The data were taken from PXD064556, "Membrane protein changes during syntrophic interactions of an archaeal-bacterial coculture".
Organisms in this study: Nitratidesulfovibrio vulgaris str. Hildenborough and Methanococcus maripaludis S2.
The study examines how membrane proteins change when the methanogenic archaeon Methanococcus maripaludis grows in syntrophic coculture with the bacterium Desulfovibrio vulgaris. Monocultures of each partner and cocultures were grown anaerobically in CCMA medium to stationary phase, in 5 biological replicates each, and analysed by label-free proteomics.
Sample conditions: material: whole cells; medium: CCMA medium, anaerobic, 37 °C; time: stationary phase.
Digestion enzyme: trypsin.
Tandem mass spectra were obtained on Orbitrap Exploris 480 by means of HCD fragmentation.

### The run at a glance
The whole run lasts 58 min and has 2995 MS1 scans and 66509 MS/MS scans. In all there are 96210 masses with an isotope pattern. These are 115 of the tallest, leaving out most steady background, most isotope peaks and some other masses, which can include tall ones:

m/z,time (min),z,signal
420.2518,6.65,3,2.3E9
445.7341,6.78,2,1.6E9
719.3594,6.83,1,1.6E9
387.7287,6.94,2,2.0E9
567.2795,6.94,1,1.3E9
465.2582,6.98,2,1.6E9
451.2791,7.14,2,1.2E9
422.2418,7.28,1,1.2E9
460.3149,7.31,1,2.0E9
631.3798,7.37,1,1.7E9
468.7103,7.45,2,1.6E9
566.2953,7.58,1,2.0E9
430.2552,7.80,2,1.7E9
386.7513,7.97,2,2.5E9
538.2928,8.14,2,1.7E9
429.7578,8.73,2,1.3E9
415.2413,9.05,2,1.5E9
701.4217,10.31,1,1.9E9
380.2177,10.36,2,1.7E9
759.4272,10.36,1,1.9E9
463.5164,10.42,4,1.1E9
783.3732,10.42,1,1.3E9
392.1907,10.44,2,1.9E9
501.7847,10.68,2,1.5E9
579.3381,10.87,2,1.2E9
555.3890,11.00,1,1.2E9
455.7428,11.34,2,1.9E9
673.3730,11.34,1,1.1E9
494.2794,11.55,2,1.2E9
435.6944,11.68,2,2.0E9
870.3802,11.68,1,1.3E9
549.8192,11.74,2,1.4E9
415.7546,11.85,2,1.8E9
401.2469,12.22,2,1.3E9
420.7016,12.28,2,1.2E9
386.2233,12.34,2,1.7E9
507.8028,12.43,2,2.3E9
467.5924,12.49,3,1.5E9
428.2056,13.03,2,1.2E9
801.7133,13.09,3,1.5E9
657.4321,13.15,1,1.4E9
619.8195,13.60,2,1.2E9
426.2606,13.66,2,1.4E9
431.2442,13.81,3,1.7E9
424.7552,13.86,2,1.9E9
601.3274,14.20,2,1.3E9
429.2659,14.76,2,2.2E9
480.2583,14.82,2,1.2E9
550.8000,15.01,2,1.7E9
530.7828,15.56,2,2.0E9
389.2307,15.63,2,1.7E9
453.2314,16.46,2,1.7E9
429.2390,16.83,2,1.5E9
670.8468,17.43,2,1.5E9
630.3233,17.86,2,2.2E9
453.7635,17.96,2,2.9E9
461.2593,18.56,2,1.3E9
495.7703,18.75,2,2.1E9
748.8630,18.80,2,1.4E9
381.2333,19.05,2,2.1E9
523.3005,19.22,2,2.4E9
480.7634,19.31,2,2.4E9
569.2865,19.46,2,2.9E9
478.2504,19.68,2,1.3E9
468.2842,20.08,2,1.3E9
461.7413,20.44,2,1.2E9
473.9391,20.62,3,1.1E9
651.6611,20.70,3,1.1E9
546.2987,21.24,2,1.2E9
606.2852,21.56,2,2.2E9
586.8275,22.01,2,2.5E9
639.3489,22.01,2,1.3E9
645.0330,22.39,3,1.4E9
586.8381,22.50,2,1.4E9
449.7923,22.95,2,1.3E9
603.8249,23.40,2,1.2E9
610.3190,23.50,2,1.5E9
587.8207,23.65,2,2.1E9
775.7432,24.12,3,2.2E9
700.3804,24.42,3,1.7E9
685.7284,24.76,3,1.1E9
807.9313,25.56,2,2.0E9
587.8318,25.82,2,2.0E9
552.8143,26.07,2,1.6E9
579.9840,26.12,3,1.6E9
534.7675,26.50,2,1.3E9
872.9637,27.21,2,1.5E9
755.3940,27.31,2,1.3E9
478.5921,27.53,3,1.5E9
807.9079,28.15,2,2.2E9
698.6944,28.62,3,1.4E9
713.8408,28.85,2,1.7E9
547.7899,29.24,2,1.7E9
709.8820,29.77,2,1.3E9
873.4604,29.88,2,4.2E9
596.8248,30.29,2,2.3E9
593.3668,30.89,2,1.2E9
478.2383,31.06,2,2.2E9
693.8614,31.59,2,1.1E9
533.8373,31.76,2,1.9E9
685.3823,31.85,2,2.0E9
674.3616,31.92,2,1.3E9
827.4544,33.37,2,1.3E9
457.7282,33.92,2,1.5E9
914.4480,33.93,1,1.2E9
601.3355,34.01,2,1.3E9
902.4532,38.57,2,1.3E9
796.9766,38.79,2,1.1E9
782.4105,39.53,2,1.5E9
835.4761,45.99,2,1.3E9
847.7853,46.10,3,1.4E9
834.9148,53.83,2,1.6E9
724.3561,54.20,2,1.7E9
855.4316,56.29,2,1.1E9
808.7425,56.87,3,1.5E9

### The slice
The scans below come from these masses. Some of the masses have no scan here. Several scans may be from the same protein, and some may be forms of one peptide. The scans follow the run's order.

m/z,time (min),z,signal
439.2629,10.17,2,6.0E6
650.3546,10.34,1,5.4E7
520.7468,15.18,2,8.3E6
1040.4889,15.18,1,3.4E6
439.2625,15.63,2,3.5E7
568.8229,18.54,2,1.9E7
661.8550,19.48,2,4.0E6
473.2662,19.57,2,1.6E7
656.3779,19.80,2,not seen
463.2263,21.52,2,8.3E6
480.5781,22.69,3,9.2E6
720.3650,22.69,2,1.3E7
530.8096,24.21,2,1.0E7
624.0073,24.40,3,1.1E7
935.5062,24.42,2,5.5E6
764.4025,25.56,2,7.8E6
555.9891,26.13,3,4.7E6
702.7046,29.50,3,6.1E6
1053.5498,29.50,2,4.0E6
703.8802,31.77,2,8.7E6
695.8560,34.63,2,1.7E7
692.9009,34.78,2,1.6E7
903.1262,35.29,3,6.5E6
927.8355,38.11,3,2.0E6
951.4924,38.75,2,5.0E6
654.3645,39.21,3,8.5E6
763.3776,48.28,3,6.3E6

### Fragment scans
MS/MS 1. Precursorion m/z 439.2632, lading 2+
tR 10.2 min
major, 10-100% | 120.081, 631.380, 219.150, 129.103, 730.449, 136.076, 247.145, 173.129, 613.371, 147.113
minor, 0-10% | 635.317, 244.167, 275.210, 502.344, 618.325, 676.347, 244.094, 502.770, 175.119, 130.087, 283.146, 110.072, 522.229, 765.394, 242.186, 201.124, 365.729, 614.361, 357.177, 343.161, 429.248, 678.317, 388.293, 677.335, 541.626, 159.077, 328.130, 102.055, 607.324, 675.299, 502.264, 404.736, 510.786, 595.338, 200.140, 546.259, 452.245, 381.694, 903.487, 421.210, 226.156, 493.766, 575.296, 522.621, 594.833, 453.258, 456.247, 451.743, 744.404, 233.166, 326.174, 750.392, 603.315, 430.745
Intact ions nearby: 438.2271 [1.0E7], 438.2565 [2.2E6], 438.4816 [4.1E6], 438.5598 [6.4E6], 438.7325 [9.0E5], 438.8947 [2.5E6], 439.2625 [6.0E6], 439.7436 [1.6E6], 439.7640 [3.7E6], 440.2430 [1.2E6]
Peaks accounted for:
y1	147.113
y2	275.210
y3	388.293
y5	631.380
y6	730.449
y6 2+	365.729
b2	247.145
b5	603.315
y1-H2O	129.103
y1-NH3	130.087
y5-H2O	613.371
a2	219.150
p-NH3 2+	430.745
int LK	242.186
int EN	244.094
int VEN	343.161
int ENL	357.177
int VENL	456.247
Imm-E	102.055
Imm-F	120.081
Top candidate: FVENLKK
Certainty: 99%
Source protein: Conserved hypothetical archaeal protein (MMP0409, Q6M062, Methanococcus maripaludis)

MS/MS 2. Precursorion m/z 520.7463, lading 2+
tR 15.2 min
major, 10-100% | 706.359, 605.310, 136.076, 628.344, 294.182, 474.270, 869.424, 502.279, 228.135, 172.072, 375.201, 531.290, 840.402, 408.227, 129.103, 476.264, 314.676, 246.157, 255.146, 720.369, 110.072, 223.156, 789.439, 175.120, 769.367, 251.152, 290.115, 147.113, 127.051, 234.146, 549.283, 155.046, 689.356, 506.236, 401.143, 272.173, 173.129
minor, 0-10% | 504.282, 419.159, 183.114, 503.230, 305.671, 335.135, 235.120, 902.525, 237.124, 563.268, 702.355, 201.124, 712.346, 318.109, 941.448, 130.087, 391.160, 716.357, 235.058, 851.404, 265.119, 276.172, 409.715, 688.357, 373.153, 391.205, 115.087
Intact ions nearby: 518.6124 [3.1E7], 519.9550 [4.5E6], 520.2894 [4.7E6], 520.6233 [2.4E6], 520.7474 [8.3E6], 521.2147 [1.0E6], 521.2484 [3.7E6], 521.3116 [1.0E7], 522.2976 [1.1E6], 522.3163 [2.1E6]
Peaks accounted for:
y1	175.120
y2	246.157
y3	375.201
y4	474.270
y5	605.310
y6	706.359
y7	869.424
b2	172.072
b3	335.135
y7-H2O	851.404
b2-NH3	155.046
b3-NH3	318.109
b4-NH3	419.159
Imm-Y	136.076
Top candidate: GNYTMVEAR
Certainty: 99%
Source protein: Ribosomal RNA small subunit methyltransferase G (rsmG, Q72CN3, Nitratidesulfovibrio vulgaris)

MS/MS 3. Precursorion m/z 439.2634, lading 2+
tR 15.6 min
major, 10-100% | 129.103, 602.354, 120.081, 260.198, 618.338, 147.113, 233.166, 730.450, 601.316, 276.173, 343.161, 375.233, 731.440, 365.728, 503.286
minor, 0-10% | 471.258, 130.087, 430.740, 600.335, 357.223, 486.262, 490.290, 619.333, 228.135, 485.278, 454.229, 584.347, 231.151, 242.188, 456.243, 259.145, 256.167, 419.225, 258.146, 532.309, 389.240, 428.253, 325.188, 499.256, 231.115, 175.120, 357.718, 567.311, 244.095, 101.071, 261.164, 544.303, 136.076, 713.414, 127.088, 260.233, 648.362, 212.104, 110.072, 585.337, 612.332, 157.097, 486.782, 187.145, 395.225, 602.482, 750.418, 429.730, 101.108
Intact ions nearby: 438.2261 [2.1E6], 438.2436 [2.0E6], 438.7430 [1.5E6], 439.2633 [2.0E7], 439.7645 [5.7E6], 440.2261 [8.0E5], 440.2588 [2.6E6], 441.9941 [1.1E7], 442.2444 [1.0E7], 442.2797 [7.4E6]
Peaks accounted for:
y1	147.113
y2	260.198
y4	503.286
y5	602.354
y6	730.450
y6 2+	365.728
b2	276.173
y1-H2O	129.103
y1-NH3	130.087
y2-H2O	242.188
y4-H2O	485.278
y5-H2O	584.347
b2-NH3	259.145
int VQ	228.135
int QD	244.095
int VQD	343.161
int KVQD	471.258
Imm-Q	101.071
Imm-K	101.108
Imm-F	120.081
Top candidate: FKVQDLK
Certainty: 80%

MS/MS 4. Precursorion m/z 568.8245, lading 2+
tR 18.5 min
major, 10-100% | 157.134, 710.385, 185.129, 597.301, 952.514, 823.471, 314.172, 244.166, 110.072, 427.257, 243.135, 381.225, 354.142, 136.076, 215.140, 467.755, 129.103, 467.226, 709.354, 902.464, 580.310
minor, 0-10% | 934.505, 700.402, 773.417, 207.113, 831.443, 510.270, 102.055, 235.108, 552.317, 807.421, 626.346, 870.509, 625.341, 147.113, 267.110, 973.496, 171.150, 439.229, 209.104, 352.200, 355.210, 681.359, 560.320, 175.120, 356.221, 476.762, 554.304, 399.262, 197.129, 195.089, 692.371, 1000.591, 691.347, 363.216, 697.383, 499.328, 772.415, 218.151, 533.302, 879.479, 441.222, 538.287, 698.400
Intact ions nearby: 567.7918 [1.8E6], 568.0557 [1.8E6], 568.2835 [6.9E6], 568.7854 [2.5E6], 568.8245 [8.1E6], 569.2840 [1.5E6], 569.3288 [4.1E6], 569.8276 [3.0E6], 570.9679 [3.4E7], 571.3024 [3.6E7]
Peaks accounted for:
y1	147.113
y2	244.166
y3	381.225
y4	510.270
y5	597.301
y6	710.385
y7	823.471
y8	952.514
y8 2+	476.762
y9 2+	533.302
b2	185.129
b3	314.172
b4	427.257
y1-H2O	129.103
y3-H2O	363.216
y6-H2O	692.371
y8-H2O	934.505
y8-H2O 2+	467.755
a2	157.134
a4	399.262
int LE-CO	215.140
int LE	243.135
int EH	267.110
int SEH	354.142
int LEL	356.221
int ISEH	467.226
Imm-E	102.055
Imm-H	110.072
Top candidate: ALELISEHPK
Certainty: 99%
Source protein: Putative mechanosensitive ion channel (MMP1486, Q6LX66, Methanococcus maripaludis)
Apparently also in the isolation window: YAEFALHER/2 at m/z 568.28, with y1 175.120, b2 235.108, y3 441.222, y4 554.304, y5 625.341, y6 772.415

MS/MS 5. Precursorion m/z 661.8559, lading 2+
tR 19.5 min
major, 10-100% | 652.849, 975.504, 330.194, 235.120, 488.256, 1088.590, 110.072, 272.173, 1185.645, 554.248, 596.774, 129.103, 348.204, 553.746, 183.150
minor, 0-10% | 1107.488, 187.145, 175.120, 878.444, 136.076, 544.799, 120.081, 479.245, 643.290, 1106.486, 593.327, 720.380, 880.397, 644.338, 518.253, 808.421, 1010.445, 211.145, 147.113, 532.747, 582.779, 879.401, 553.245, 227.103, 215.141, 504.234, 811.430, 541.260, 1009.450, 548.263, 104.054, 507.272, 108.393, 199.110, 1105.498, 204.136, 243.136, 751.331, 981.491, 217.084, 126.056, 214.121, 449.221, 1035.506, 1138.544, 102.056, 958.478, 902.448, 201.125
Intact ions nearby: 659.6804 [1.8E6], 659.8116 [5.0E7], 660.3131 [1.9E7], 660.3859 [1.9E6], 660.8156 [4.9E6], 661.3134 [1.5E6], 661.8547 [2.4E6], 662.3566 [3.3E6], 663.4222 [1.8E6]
Peaks accounted for:
y1	175.120
y4	507.272
y6	720.380
y8	878.444
y9	975.504
y9 2+	488.256
y10	1088.590
y10 2+	544.799
y11	1185.645
y11 2+	593.327
b2	235.120
b3	348.204
y9-NH3	958.478
b3-H2O	330.194
p-H2O 2+	652.849
int PL-CO	183.150
int PL	211.145
int NV	214.121
Imm-H	110.072
Imm-F	120.081
Top candidate: HPLPGTNVFQGR
Certainty: 99%
Source protein: Ribosomal RNA small subunit methyltransferase G (rsmG, Q72CN3, Nitratidesulfovibrio vulgaris)

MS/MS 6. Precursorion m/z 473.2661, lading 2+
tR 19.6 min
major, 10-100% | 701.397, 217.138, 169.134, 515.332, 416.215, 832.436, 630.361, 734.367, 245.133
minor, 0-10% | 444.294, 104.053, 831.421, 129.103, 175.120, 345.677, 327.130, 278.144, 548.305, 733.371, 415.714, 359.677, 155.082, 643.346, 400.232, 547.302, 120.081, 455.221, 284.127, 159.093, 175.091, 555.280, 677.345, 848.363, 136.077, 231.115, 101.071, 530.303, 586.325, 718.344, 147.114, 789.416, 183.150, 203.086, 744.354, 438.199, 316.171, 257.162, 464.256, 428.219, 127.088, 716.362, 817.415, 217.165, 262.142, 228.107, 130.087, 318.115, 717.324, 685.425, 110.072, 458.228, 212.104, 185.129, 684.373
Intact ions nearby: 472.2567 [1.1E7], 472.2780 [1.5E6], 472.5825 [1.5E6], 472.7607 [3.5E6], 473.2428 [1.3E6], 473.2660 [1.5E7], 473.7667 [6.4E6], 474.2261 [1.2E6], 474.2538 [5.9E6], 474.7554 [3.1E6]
Peaks accounted for:
y1	175.120
y4	444.294
y5	515.332
y6	630.361
y7	701.397
y8	832.436
b2	245.133
b3	316.171
y2-NH3	257.162
y7-NH3	684.373
a2	217.138
p-H2O 2+	464.256
int MA-CO	175.091
int MA	203.086
int MAD	318.115
Imm-M	104.053
Top candidate: LMADAGIVR
Certainty: 99%
Source protein: DNA-3-methyladenine glycosylase I (tag, Q72F58, Nitratidesulfovibrio vulgaris)

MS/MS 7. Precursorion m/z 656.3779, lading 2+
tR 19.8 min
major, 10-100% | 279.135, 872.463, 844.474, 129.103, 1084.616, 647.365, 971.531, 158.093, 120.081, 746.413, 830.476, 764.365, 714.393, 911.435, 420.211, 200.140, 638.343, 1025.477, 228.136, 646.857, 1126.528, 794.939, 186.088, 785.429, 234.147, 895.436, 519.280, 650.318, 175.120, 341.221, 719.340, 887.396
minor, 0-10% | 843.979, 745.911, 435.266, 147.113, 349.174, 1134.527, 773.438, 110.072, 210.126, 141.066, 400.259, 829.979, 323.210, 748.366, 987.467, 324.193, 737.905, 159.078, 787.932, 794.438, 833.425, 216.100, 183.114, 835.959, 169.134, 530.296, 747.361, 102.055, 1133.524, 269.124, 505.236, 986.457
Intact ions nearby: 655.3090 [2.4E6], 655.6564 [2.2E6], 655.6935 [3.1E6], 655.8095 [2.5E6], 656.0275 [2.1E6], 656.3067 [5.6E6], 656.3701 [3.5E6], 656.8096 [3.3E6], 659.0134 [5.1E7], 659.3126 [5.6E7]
Peaks accounted for:
y1	175.120
y7	714.393
y8	785.429
y9	872.463
y10	971.531
y11	1084.616
b2	228.136
b3	341.221
y1-NH3	158.093
b2-H2O	210.126
b3-H2O	323.210
b3-NH3	324.193
a2	200.140
p-H2O 2+	647.365
int SAG	216.100
Top candidate: QVIVSAGAINSPR
Certainty: 99%
Source protein: Conserved hypothetical archaeal protein (MMP0409, Q6M062, Methanococcus maripaludis)
Apparently also in the isolation window: NATNFNMVADSK/2 at m/z 656.31, with y1 147.113, b2 186.088, y2 234.147, y3 349.174, y4 420.211, y5 519.280, y6 650.318, y7 764.365, y8 911.435, y9 1025.477, y10 1126.528

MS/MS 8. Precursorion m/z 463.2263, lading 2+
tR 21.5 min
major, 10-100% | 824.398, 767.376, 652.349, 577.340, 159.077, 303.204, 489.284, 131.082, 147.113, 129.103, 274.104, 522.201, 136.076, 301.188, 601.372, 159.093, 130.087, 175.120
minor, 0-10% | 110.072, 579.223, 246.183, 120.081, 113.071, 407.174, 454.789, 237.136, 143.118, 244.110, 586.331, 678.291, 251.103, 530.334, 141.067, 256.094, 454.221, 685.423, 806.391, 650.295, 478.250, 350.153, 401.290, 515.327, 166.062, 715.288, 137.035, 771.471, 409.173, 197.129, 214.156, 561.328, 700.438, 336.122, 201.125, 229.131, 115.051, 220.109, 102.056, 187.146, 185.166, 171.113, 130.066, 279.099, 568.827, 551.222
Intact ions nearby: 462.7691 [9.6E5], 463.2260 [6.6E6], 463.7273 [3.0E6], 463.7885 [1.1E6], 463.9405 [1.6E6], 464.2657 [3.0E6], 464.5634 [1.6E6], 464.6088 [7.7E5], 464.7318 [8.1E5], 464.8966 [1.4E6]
Peaks accounted for:
y1	147.113
y2	246.183
y3	303.204
y4	489.284
y5	652.349
y6	767.376
y7	824.398
b2	159.077
b3	274.104
y1-H2O	129.103
y1-NH3	130.087
y7-H2O	806.391
b2-H2O	141.067
b3-H2O	256.094
a2	131.082
p-H2O 2+	454.221
int WG	244.110
int DY-CO	251.103
int DY	279.099
int GDY	336.122
int YW	350.153
int YWG	407.174
int GDYW	522.201
Imm-Y	136.076
Imm-W	159.093
Top candidate: TGDYWGVK
Certainty: 99%
Source protein: Putative mechanosensitive ion channel (MMP1486, Q6LX66, Methanococcus maripaludis)

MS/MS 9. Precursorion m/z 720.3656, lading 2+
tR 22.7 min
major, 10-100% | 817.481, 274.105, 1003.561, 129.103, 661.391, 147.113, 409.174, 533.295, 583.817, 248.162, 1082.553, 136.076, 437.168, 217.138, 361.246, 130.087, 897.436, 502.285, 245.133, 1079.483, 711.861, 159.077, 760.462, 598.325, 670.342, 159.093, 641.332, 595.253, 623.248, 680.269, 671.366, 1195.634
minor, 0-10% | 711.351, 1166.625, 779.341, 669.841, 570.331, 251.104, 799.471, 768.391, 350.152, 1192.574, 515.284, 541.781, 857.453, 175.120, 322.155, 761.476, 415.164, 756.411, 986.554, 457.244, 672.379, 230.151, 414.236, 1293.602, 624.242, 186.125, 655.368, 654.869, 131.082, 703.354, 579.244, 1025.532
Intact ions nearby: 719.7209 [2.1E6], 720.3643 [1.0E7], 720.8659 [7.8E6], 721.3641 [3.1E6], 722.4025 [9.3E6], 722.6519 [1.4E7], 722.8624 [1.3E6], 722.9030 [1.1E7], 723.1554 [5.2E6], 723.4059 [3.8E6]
Against scan 8, this peptide measures about 514.28 Da heavier. The peaks in common include that scan's b2, b3 and y1. Moved by the same mass: that scan's y2 to 760.462 (y7 here), y3 to 817.481 (y8 here), y4 to 1003.561 (y9 here), y5 to 1166.625 (y10 here).
Peaks accounted for:
y1	147.113
y2	248.162
y3	361.246
y5	533.295
y6	661.391
y7	760.462
y8	817.481
y9	1003.561
y9 2+	502.285
y10	1166.625
y10 2+	583.817
y11 2+	641.332
y12 2+	669.841
b2	159.077
b3	274.105
b4	437.168
b5	623.248
b6	680.269
b7	779.341
b10	1079.483
b11	1192.574
y1-H2O	129.103
y1-NH3	130.087
y2-H2O	230.151
y5-H2O	515.284
y8-H2O	799.471
a2	131.082
a4	409.174
a5	595.253
int KG	186.125
int YW-CO	322.155
int YW	350.152
int KGDL	414.236
Imm-Y	136.076
Imm-W	159.093
y12 2+ iso1	670.342
Top candidate: TGDYWGVKGDLTK
Certainty: 99%
Source protein: Putative mechanosensitive ion channel (MMP1486, Q6LX66, Methanococcus maripaludis)

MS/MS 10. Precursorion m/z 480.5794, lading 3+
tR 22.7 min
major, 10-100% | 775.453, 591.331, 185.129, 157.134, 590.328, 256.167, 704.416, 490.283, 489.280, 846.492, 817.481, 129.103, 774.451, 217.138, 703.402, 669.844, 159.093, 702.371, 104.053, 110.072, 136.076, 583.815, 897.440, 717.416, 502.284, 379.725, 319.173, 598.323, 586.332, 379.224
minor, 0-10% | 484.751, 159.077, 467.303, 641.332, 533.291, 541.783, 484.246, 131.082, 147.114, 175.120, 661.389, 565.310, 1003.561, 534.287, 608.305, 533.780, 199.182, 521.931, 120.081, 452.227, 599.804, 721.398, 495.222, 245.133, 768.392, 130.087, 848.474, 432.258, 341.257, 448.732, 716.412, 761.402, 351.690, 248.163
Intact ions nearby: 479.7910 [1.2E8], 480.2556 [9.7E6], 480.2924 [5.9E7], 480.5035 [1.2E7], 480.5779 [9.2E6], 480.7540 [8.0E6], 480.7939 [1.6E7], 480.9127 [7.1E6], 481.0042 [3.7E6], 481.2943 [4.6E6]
Same neutral mass as scan 9, in a different charge state and at about the same time. Shared peaks include that scan's y5, y6, y8, y9, y9 2+, y10 2+, y11 2+ and y12 2+.
Peaks accounted for:
y1	147.114
y2	248.163
y5	533.291
y6	661.389
y8	817.481
y9	1003.561
y9 2+	502.284
y10 2+	583.815
y11 2+	641.332
y12 2+	669.844
b2	159.077
y1-H2O	129.103
y1-NH3	130.087
a2	131.082
Imm-Y	136.076
Imm-W	159.093
Top candidate: TGDYWGVKGDLTK
Certainty: 99%
Source protein: Putative mechanosensitive ion channel (MMP1486, Q6LX66, Methanococcus maripaludis)
Apparently also in the isolation window: LAALTGLGSR/2 at m/z 479.79, with y1 175.120, b2 185.129, b3 256.167, y3 319.173, y4 432.258, y5 489.280, y6 590.328, y8 774.451

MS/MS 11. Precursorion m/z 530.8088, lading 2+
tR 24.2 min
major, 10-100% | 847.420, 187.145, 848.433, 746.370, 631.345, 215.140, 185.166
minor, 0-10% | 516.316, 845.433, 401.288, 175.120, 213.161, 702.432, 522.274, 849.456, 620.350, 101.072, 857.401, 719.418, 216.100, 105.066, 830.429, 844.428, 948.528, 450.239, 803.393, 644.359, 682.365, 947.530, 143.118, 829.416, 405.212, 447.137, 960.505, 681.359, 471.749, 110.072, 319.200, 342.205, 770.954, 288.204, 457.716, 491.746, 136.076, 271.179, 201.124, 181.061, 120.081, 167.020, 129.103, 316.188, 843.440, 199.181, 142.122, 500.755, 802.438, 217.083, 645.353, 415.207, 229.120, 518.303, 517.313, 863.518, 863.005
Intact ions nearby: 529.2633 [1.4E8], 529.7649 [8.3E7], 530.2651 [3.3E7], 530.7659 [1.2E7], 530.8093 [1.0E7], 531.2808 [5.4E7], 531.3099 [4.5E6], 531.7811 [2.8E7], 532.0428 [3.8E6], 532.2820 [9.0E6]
Peaks accounted for:
y3	319.200
y4	450.239
y6	620.350
y7	719.418
y9	947.530
b2	213.161
b3	342.205
y1-H2O	129.103
a2	185.166
y9 iso1	948.528
Top candidate: IVEVGIMATK
Certainty: 90%
Source protein: Putative mechanosensitive ion channel (MMP1486, Q6LX66, Methanococcus maripaludis)
Apparently also in the isolation window: TLTDDDILR/2 at m/z 531.28, with y1 175.120, b2 215.140, y2 288.204, b3 316.188, y3 401.288, y4 516.316, y5 631.345, y6 746.370, y7 847.420, y8 960.505

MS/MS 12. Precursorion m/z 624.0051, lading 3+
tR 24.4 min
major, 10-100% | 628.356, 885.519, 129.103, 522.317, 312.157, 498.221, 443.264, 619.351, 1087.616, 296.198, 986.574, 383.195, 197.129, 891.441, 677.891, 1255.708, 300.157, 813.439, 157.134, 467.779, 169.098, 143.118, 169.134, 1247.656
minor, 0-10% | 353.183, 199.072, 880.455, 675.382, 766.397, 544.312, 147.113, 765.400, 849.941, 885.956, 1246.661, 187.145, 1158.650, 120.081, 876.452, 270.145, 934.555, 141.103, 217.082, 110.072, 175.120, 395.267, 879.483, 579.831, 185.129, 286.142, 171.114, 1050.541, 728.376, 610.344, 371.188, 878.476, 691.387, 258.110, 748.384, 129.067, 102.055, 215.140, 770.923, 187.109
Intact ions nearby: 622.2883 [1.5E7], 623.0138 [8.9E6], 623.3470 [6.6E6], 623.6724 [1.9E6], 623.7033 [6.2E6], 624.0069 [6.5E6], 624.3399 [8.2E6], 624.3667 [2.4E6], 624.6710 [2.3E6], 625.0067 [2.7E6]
Peaks accounted for:
y1	175.120
y6	675.382
y8	885.519
y8 2+	443.264
y9	986.574
y10	1087.616
y10 2+	544.312
y11	1158.650
y11 2+	579.831
y12	1255.708
y12 2+	628.356
y13 2+	677.891
y15 2+	770.923
b2	217.082
y12-H2O 2+	619.351
b2-H2O	199.072
b3-H2O	312.157
b4-H2O	383.195
b5-H2O	498.221
a1	102.055
int PA-CO	141.103
int LG-CO	143.118
int LA-CO	157.134
int PA	169.098
int VP-CO	169.134
int LG	171.114
int LA	185.129
int VS	187.109
int VP	197.129
int PAT	270.145
int ADV	286.142
int LAD	300.157
Top candidate: ESLADVPATTPLGEKVSR
Certainty: 99%
Source protein: DNA-3-methyladenine glycosylase I (tag, Q72F58, Nitratidesulfovibrio vulgaris)
Apparently also in the isolation window: KVPVVVPVGIDQDPHIR/3 at m/z 623.37, with y4 522.317, y6 765.400, y9 1050.541, y11 1246.661

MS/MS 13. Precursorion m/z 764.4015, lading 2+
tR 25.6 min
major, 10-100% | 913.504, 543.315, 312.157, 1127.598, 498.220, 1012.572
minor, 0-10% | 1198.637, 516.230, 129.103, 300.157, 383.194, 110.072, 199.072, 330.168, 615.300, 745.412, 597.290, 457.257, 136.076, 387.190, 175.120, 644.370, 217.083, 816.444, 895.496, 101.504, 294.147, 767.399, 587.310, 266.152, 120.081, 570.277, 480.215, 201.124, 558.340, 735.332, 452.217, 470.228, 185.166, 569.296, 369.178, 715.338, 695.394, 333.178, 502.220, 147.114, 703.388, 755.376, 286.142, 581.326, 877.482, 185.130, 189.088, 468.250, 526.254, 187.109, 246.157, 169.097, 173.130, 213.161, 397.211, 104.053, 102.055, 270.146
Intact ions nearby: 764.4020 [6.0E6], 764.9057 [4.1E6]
Compared with scan 12, this peptide measures about 342.21 Da lighter. The peaks in common include that scan's b2. Moved by the same mass: that scan's y6 to 333.178 (y3 here), y8 to 543.315 (y5 here), y9 to 644.370 (y6 here), y10 to 745.412 (y7 here), y11 to 816.444 (y8 here).
Peaks accounted for:
y1	147.114
y3	333.178
y5	543.315
y6	644.370
y7	745.412
y8	816.444
y9	913.504
y9 2+	457.257
y10	1012.572
y11	1127.598
y12	1198.637
b2	217.083
b3	330.168
b5	516.230
b6	615.300
y1-H2O	129.103
y9-H2O	895.496
b2-H2O	199.072
b3-H2O	312.157
b4-H2O	383.194
b5-H2O	498.220
b6-H2O	597.290
a1	102.055
a2	189.088
a6	587.310
int PA	169.097
int SL-CO	173.130
int LA	185.130
int SL	201.124
int PAT	270.146
int ADV	286.142
int LAD	300.157
int SLAD	387.190
int PLGE	397.211
int PATTP	468.250
Top candidate: ESLADVPATTPLGEK
Certainty: 99%
Source protein: DNA-3-methyladenine glycosylase I (tag, Q72F58, Nitratidesulfovibrio vulgaris)

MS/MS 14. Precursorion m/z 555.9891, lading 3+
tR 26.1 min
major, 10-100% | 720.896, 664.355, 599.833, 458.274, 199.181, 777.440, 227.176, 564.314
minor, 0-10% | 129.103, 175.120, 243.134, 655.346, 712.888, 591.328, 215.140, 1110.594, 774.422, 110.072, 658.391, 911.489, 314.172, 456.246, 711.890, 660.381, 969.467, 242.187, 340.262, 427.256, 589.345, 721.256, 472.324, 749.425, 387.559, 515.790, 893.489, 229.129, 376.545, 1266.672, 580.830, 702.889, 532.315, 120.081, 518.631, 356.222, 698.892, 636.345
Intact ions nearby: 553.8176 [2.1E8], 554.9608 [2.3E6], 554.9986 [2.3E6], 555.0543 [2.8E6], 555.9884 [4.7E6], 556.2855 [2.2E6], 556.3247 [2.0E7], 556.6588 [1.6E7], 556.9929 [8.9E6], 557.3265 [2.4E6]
Peaks accounted for:
y1	175.120
y4	532.315
y5	589.345
y6	660.381
y7	774.422
y8	911.489
y8 2+	456.246
y13 2+	712.888
b2	242.187
Imm-H	110.072
Imm-F	120.081
Top candidate: LKIESAIHNAGPFLR
Certainty: 90%
Source protein: DNA-3-methyladenine glycosylase I (tag, Q72F58, Nitratidesulfovibrio vulgaris)

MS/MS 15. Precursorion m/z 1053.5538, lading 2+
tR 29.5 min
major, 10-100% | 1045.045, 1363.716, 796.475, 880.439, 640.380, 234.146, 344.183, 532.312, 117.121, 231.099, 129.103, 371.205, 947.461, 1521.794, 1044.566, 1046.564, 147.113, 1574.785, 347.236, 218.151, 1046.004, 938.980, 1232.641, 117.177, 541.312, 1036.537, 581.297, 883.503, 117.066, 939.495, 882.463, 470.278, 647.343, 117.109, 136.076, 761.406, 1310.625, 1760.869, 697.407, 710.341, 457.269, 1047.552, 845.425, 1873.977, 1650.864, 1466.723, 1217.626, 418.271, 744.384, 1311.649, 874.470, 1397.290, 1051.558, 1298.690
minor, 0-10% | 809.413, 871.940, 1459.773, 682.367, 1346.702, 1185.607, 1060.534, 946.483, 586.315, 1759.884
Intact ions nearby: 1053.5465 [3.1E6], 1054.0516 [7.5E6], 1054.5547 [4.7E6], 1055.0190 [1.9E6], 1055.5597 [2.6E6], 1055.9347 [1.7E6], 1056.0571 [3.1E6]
Peaks accounted for:
y1	147.113
y2	234.146
y3	347.236
y4	418.271
y5	532.312
y6	647.343
y8	874.470
y10	1060.534
y12	1310.625
y14	1466.723
b3	371.205
b4	470.278
b5	541.312
b6	640.380
b7	697.407
b8	796.475
b9	883.503
b10	1046.564
b12	1232.641
b13	1346.702
b14	1459.773
b15	1574.785
b17	1759.884
b17 2+	880.439
y1-H2O	129.103
b17-NH3 2+	871.940
p-H2O 2+	1044.566
p-NH3 2+	1045.045
Imm-Y	136.076
Top candidate: RVDVAVGVSYGENLDNALSK
Certainty: 99%
Source protein: Putative mechanosensitive ion channel (MMP1486, Q6LX66, Methanococcus maripaludis)

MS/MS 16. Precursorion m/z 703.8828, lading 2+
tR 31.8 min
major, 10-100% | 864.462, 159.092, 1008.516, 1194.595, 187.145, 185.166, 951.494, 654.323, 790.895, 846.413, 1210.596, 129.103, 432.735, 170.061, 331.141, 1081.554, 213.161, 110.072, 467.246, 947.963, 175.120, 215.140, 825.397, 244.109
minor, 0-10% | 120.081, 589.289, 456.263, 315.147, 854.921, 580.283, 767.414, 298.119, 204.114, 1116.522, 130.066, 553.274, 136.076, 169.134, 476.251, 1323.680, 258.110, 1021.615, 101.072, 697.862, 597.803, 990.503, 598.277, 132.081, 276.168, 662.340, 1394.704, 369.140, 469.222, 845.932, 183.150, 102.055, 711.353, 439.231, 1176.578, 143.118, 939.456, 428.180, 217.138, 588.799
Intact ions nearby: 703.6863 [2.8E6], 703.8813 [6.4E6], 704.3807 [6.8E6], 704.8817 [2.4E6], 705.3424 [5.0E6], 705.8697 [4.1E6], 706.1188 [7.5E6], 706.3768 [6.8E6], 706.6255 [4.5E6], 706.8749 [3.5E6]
Peaks accounted for:
y1	175.120
y2	276.168
y3	439.231
y4	553.274
y5	654.323
y6	767.414
y7	864.462
y7 2+	432.735
y8	951.494
y8 2+	476.251
y9	1008.516
y10	1194.595
y10 2+	597.803
b2	213.161
b4	456.263
y8-H2O 2+	467.246
y9-H2O	990.503
y10-H2O	1176.578
y10-H2O 2+	588.799
y10-NH3 2+	589.289
a2	185.166
int WG	244.109
int WGS	331.141
Imm-Y	136.076
Imm-W	159.092
Top candidate: LVWGSPITNYTR
Certainty: 99%
Source protein: Putative mechanosensitive ion channel (MMP1486, Q6LX66, Methanococcus maripaludis)
Apparently also in the isolation window: TIWQGEAIEAGKNLEMYR/3 at m/z 703.69, with b2 215.140, y3 469.222, y5 711.353, y6 825.397, y9 1081.554, y10 1210.596, y11 1323.680

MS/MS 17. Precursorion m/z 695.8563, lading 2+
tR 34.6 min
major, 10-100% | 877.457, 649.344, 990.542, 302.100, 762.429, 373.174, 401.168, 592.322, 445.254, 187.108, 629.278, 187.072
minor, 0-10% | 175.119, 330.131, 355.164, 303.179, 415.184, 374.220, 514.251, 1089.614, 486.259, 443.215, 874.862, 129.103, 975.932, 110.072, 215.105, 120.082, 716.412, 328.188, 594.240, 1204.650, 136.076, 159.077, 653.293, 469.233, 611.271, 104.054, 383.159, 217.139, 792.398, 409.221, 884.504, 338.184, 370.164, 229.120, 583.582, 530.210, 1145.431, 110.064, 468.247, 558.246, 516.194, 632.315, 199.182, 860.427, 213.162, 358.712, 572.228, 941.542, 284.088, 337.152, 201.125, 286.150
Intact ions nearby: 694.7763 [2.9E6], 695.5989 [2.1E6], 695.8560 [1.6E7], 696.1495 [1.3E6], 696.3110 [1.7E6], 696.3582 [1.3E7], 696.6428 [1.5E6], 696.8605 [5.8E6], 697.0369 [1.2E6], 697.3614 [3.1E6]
Peaks accounted for:
y1	175.119
y3	303.179
y4	374.220
y5	445.254
y6	592.322
y7	649.344
y8	762.429
y9	877.457
y10	990.542
y11	1089.614
b2	187.072
b3	302.100
b4	401.168
b5	514.251
b6	629.278
y3-NH3	286.150
y7-NH3	632.315
y9-NH3	860.427
b3-H2O	284.088
b4-H2O	383.159
b6-H2O	611.271
a2	159.077
a4	373.174
a5	486.259
int DV-CO	187.108
int LD-CO	201.125
int VL	213.162
int DV	215.105
int LD	229.120
int DVL	328.188
int DDV	330.131
int DDVL	443.215
Imm-F	120.082
Top candidate: ADDVLDLGFAAGAR
Certainty: 99%
Source protein: Uncharacterized protein (DVU_1408, Q72C76, Nitratidesulfovibrio vulgaris)

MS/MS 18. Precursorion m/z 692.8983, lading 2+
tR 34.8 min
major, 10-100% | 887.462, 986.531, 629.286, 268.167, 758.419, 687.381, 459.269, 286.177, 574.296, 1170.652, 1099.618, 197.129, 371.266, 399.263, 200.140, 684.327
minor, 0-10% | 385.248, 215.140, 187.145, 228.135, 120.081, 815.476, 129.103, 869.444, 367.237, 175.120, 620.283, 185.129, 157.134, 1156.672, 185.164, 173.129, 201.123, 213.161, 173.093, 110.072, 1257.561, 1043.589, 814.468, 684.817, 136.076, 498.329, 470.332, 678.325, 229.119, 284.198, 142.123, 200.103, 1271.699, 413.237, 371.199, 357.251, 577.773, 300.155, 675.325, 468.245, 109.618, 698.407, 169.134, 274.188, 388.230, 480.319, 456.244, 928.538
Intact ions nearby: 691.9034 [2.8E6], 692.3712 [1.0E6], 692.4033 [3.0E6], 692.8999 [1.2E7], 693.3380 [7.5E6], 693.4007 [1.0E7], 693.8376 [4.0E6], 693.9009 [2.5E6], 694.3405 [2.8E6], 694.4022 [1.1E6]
Peaks accounted for:
y1	175.120
y2	274.188
y3	388.230
y4	459.269
y5	574.296
y6	687.381
y7	758.419
y8	887.462
y9	986.531
y10	1099.618
y11	1170.652
y12	1271.699
b2	215.140
b3	286.177
b4	399.263
b5	498.329
b7	698.407
y8-H2O	869.444
b2-H2O	197.129
b3-H2O	268.167
b5-H2O	480.319
a2	187.145
a4	371.266
a5	470.332
int AL-CO	157.134
int TA	173.093
int AL	185.129
int LV-CO	185.164
int VE-CO	201.123
int LV	213.161
int VE	229.119
int ALV	284.198
int VEA	300.155
int TALV	385.248
Top candidate: LTALVEALDANVR
Certainty: 99%
Source protein: Uncharacterized protein (DVU_1408, Q72C76, Nitratidesulfovibrio vulgaris)

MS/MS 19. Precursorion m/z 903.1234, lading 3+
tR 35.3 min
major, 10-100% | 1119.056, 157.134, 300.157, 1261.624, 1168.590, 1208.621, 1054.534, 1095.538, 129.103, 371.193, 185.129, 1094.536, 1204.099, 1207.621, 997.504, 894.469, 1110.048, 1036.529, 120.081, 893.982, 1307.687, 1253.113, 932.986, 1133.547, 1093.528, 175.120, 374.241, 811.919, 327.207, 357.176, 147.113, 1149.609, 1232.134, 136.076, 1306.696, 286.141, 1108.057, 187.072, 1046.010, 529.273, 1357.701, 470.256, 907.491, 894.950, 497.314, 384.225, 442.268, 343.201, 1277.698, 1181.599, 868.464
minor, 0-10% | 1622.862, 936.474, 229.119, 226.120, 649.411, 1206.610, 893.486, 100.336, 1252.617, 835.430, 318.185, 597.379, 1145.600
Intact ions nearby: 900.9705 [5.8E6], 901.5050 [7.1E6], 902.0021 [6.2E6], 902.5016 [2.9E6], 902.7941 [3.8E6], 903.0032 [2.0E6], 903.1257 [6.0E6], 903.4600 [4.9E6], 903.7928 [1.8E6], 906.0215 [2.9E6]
Peaks accounted for:
y1	147.113
y3	374.241
y5	649.411
y7	907.491
y8	1036.529
y9	1149.609
y10	1277.698
y13 2+	811.919
y14 2+	868.464
y15 2+	932.986
y16 2+	997.504
y17 2+	1054.534
y18 2+	1119.056
y19 2+	1168.590
y20 2+	1204.099
y21 2+	1261.624
b2	185.129
b3	300.157
b4	371.193
b5	470.256
y1-H2O	129.103
y17-NH3 2+	1046.010
y18-H2O 2+	1110.048
y21-H2O 2+	1252.617
y21-NH3 2+	1253.113
a2	157.134
a4	343.201
a5	442.268
int DA	187.072
int LD	229.119
int DAV	286.141
Imm-F	120.081
Top candidate: ALDAVENEEISEEKIEEEFKNLK selected as M+1
Certainty: 99%
Source protein: Methanogenesis marker protein 6 (MMP0337, Q6M0D4, Methanococcus maripaludis)

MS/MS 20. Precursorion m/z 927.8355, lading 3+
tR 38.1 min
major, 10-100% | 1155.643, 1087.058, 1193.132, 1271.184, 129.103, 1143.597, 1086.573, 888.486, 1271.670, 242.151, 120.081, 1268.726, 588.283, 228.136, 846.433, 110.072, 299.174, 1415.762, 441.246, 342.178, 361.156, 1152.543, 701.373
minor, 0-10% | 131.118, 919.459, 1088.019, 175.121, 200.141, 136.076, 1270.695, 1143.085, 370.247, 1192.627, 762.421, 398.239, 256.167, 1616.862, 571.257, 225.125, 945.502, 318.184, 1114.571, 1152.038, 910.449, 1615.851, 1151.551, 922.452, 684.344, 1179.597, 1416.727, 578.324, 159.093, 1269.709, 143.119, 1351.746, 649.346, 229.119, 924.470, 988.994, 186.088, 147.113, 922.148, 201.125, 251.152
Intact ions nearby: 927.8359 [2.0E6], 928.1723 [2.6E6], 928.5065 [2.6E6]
Relative to scan 17, the neutral mass is about 1390.79 Da heavier. Recurring here: scan 17's y1, y7 and y8.
Peaks accounted for:
y1	175.121
y7	649.346
y8	762.421
y16	1615.851
y23 2+	1143.085
y24 2+	1192.627
y26 2+	1270.695
b2	242.151
b3	299.174
b4	398.239
b2-NH3	225.125
b22-H2O 2+	1086.573
b22-NH3 2+	1087.058
a4	370.247
p-NH3 3+	922.148
int GVV	256.167
int LGF	318.184
Imm-F	120.081
y16 iso1	1616.862
Top candidate: LQGVVLPEAASTPKADDVLDLGFAAGAR
Certainty: 90%
Source protein: Uncharacterized protein (DVU_1408, Q72C76, Nitratidesulfovibrio vulgaris)

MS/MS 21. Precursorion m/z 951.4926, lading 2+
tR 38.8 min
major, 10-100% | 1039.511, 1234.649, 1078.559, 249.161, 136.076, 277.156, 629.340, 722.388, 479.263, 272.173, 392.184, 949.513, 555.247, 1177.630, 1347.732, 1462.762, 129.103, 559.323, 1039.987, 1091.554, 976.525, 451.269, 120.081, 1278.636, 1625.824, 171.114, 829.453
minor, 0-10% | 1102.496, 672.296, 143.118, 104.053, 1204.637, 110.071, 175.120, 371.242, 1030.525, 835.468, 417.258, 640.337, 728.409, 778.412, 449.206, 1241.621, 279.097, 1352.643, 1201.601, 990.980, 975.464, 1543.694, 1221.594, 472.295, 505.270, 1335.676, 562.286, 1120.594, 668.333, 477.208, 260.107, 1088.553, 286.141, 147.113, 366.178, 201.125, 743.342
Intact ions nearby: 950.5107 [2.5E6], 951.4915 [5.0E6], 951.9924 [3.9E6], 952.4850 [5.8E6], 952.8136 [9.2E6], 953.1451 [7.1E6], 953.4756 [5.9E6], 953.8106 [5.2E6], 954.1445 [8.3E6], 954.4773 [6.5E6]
Peaks accounted for:
y1	175.120
y2	272.173
y3	371.242
y4	472.295
y5	559.323
y6	722.388
y7	835.468
y8	949.513
y9	1078.559
y10	1177.630
y11	1234.649
y12	1347.732
y13	1462.762
y14	1625.824
b2	277.156
b4	555.247
b5	668.333
a2	249.161
a5	640.337
int TV	201.125
int YD	279.097
int DLG	286.141
int LYD	392.184
int YDLG	449.206
int LYDL	505.270
Imm-Y	136.076
Top candidate: YLYDLGVENIYSTVPR
Certainty: 99%
Source protein: Conserved hypothetical archaeal protein (MMP0409, Q6M062, Methanococcus maripaludis)
Apparently also in the isolation window: AVEPGPGGLPPFTNDAMIDFTVPDNRK/3 at m/z 952.48, with y1 147.113, b2 171.114, y3 417.258, y5 629.340, y6 728.409, b9 778.412, y7 829.453, y8 976.525, y9 1091.554, y10 1204.637, y11 1335.676

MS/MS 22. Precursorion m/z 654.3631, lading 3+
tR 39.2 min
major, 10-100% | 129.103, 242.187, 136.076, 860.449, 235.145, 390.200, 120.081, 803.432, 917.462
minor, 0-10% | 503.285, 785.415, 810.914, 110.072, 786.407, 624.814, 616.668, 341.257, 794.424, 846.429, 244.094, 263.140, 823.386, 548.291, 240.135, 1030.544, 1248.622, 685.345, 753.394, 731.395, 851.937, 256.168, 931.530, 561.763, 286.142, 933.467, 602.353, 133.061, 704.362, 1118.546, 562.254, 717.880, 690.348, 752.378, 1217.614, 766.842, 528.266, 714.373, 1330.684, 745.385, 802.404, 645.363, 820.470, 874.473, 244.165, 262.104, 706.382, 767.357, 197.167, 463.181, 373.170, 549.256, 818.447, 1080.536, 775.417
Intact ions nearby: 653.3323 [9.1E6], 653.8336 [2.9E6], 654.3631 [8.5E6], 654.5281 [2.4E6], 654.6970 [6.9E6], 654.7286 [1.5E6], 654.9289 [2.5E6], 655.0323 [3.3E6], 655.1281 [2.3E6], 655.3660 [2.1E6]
Peaks accounted for:
y1	133.061
y2	262.104
y3	390.200
y4	503.285
y5	602.353
y6	731.395
y7	846.429
y8	917.462
y9	1030.544
y12 2+	717.880
y13 2+	753.394
y14 2+	810.914
y15 2+	860.449
y16 3+	616.668
b2	242.187
b3	341.257
b7	803.432
b8	931.530
y2-H2O	244.094
y3-NH3	373.170
y6-NH3	714.373
y14-NH3 2+	802.404
y15-NH3 2+	851.937
b7-NH3	786.407
int VDA	286.142
int DAFE	463.181
Imm-F	120.081
Top candidate: LKVDAFEKIADEVLKEN
Certainty: 99%
Source protein: Methanogenesis marker protein 6 (MMP0337, Q6M0D4, Methanococcus maripaludis)
Apparently also in the isolation window: YVIIGAREDDHDLSAHDIPAFFTHMLER/5 at m/z 654.53, with b2 263.140, y4 548.291, y5 685.345, y7 933.467, y8 1080.536, y10 1248.622

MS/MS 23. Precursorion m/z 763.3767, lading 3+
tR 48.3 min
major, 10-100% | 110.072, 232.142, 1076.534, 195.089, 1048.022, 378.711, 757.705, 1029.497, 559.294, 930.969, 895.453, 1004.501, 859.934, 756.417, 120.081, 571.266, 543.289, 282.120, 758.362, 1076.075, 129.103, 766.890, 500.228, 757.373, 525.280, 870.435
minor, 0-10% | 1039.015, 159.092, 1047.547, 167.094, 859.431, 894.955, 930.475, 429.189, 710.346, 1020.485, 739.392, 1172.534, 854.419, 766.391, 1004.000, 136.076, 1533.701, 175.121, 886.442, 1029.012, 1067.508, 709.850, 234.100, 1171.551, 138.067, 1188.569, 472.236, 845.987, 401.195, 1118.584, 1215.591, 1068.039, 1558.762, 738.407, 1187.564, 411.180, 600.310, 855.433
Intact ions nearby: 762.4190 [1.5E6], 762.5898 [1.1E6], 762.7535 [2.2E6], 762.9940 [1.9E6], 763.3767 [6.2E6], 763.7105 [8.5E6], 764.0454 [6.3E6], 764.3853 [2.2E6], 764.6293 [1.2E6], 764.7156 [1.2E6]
Peaks accounted for:
y1	175.121
y2	232.142
y5	543.289
y7	756.417
y7 2+	378.711
y10 2+	559.294
y12 2+	709.850
y13 2+	766.391
y14 2+	859.431
y15 2+	894.955
y16 2+	930.475
y17 2+	1004.000
b2	195.089
b3	282.120
b4	429.189
b5	500.228
b6	571.266
b8	870.435
b10	1171.551
y5-H2O	525.280
y7-H2O	738.407
y7-NH3	739.392
y8-NH3	854.419
y11-NH3	1215.591
y15-NH3 2+	886.442
y18-NH3 2+	1039.015
y19-NH3 2+	1067.508
b4-H2O	411.180
b18-NH3 2+	1020.485
a2	167.094
a4	401.195
a5	472.236
p-H2O 3+	757.373
p-NH3 3+	757.705
Imm-H	110.072
Imm-F	120.081
Imm-W	159.092
y12 2+ iso1	710.346
Top candidate: HGSFAAWLWDFVDGRPVDGR
Certainty: 99%
Source protein: DNA-3-methyladenine glycosylase I (tag, Q72F58, Nitratidesulfovibrio vulgaris)

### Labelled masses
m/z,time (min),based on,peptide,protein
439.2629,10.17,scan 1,FVENLKK,Conserved hypothetical archaeal protein (Q6M062)
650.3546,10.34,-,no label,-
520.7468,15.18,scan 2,GNYTMVEAR,rsmG
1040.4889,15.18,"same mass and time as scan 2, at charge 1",GNYTMVEAR,rsmG
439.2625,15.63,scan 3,FKVQDLK (uncertain),-
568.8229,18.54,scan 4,ALELISEHPK,Putative mechanosensitive ion channel (Q6LX66)
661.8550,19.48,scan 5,HPLPGTNVFQGR,rsmG
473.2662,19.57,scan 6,LMADAGIVR,tag
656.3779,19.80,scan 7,QVIVSAGAINSPR,Conserved hypothetical archaeal protein (Q6M062)
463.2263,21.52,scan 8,TGDYWGVK,Putative mechanosensitive ion channel (Q6LX66)
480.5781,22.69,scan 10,TGDYWGVKGDLTK,Putative mechanosensitive ion channel (Q6LX66)
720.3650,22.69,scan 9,TGDYWGVKGDLTK,Putative mechanosensitive ion channel (Q6LX66)
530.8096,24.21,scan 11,IVEVGIMATK,Putative mechanosensitive ion channel (Q6LX66)
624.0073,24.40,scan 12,ESLADVPATTPLGEKVSR,tag
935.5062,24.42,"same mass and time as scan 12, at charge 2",ESLADVPATTPLGEKVSR,tag
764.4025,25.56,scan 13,ESLADVPATTPLGEK,tag
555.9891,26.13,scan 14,LKIESAIHNAGPFLR,tag
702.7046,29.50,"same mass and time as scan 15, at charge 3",RVDVAVGVSYGENLDNALSK,Putative mechanosensitive ion channel (Q6LX66)
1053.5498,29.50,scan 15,RVDVAVGVSYGENLDNALSK,Putative mechanosensitive ion channel (Q6LX66)
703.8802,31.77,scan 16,LVWGSPITNYTR,Putative mechanosensitive ion channel (Q6LX66)
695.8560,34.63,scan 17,ADDVLDLGFAAGAR,Uncharacterized protein (Q72C76)
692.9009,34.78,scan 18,LTALVEALDANVR,Uncharacterized protein (Q72C76)
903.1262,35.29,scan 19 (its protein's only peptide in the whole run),ALDAVENEEISEEKIEEEFKNLK selected as M+1,Methanogenesis marker protein 6 (Q6M0D4) (rests on one peptide)
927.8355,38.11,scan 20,LQGVVLPEAASTPKADDVLDLGFAAGAR,Uncharacterized protein (Q72C76)
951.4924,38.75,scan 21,YLYDLGVENIYSTVPR,Conserved hypothetical archaeal protein (Q6M062)
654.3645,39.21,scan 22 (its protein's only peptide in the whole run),LKVDAFEKIADEVLKEN,Methanogenesis marker protein 6 (Q6M0D4) (rests on one peptide)
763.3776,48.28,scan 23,HGSFAAWLWDFVDGRPVDGR,tag

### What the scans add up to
- Scans 1, 7 and 21: 3 peptides of Conserved hypothetical archaeal protein (MMP0409, Q6M062, Methanococcus maripaludis). These scans cover residues 187-199, 313-328 and 380-386 of its 386 residues.
- Scans 2 and 5: 2 peptides of Ribosomal RNA small subunit methyltransferase G (rsmG, Q72CN3, Nitratidesulfovibrio vulgaris). These scans cover residues 103-111 and 125-136 of its 218 residues.
- Scans 4, 8, 9, 10, 11, 15 and 16: 6 peptides of Putative mechanosensitive ion channel (MMP1486, Q6LX66, Methanococcus maripaludis). These scans cover residues 132-141, 156-167, 172-201 and 230-242 of its 267 residues.
- Scans 6, 12, 13, 14 and 23: 5 peptides of DNA-3-methyladenine glycosylase I (tag, Q72F58, Nitratidesulfovibrio vulgaris). These scans cover residues 81-89, 92-106, 111-130 and 132-149 of its 191 residues.
- Scans 17, 18 and 20: 3 peptides of Uncharacterized protein (DVU_1408, Q72C76, Nitratidesulfovibrio vulgaris). These scans cover residues 38-50 and 55-82 of its 100 residues.
- Scans 19 and 22: 2 peptides of Methanogenesis marker protein 6 (MMP0337, Q6M0D4, Methanococcus maripaludis). These scans cover residues 106-128 and 132-148 of its 148 residues.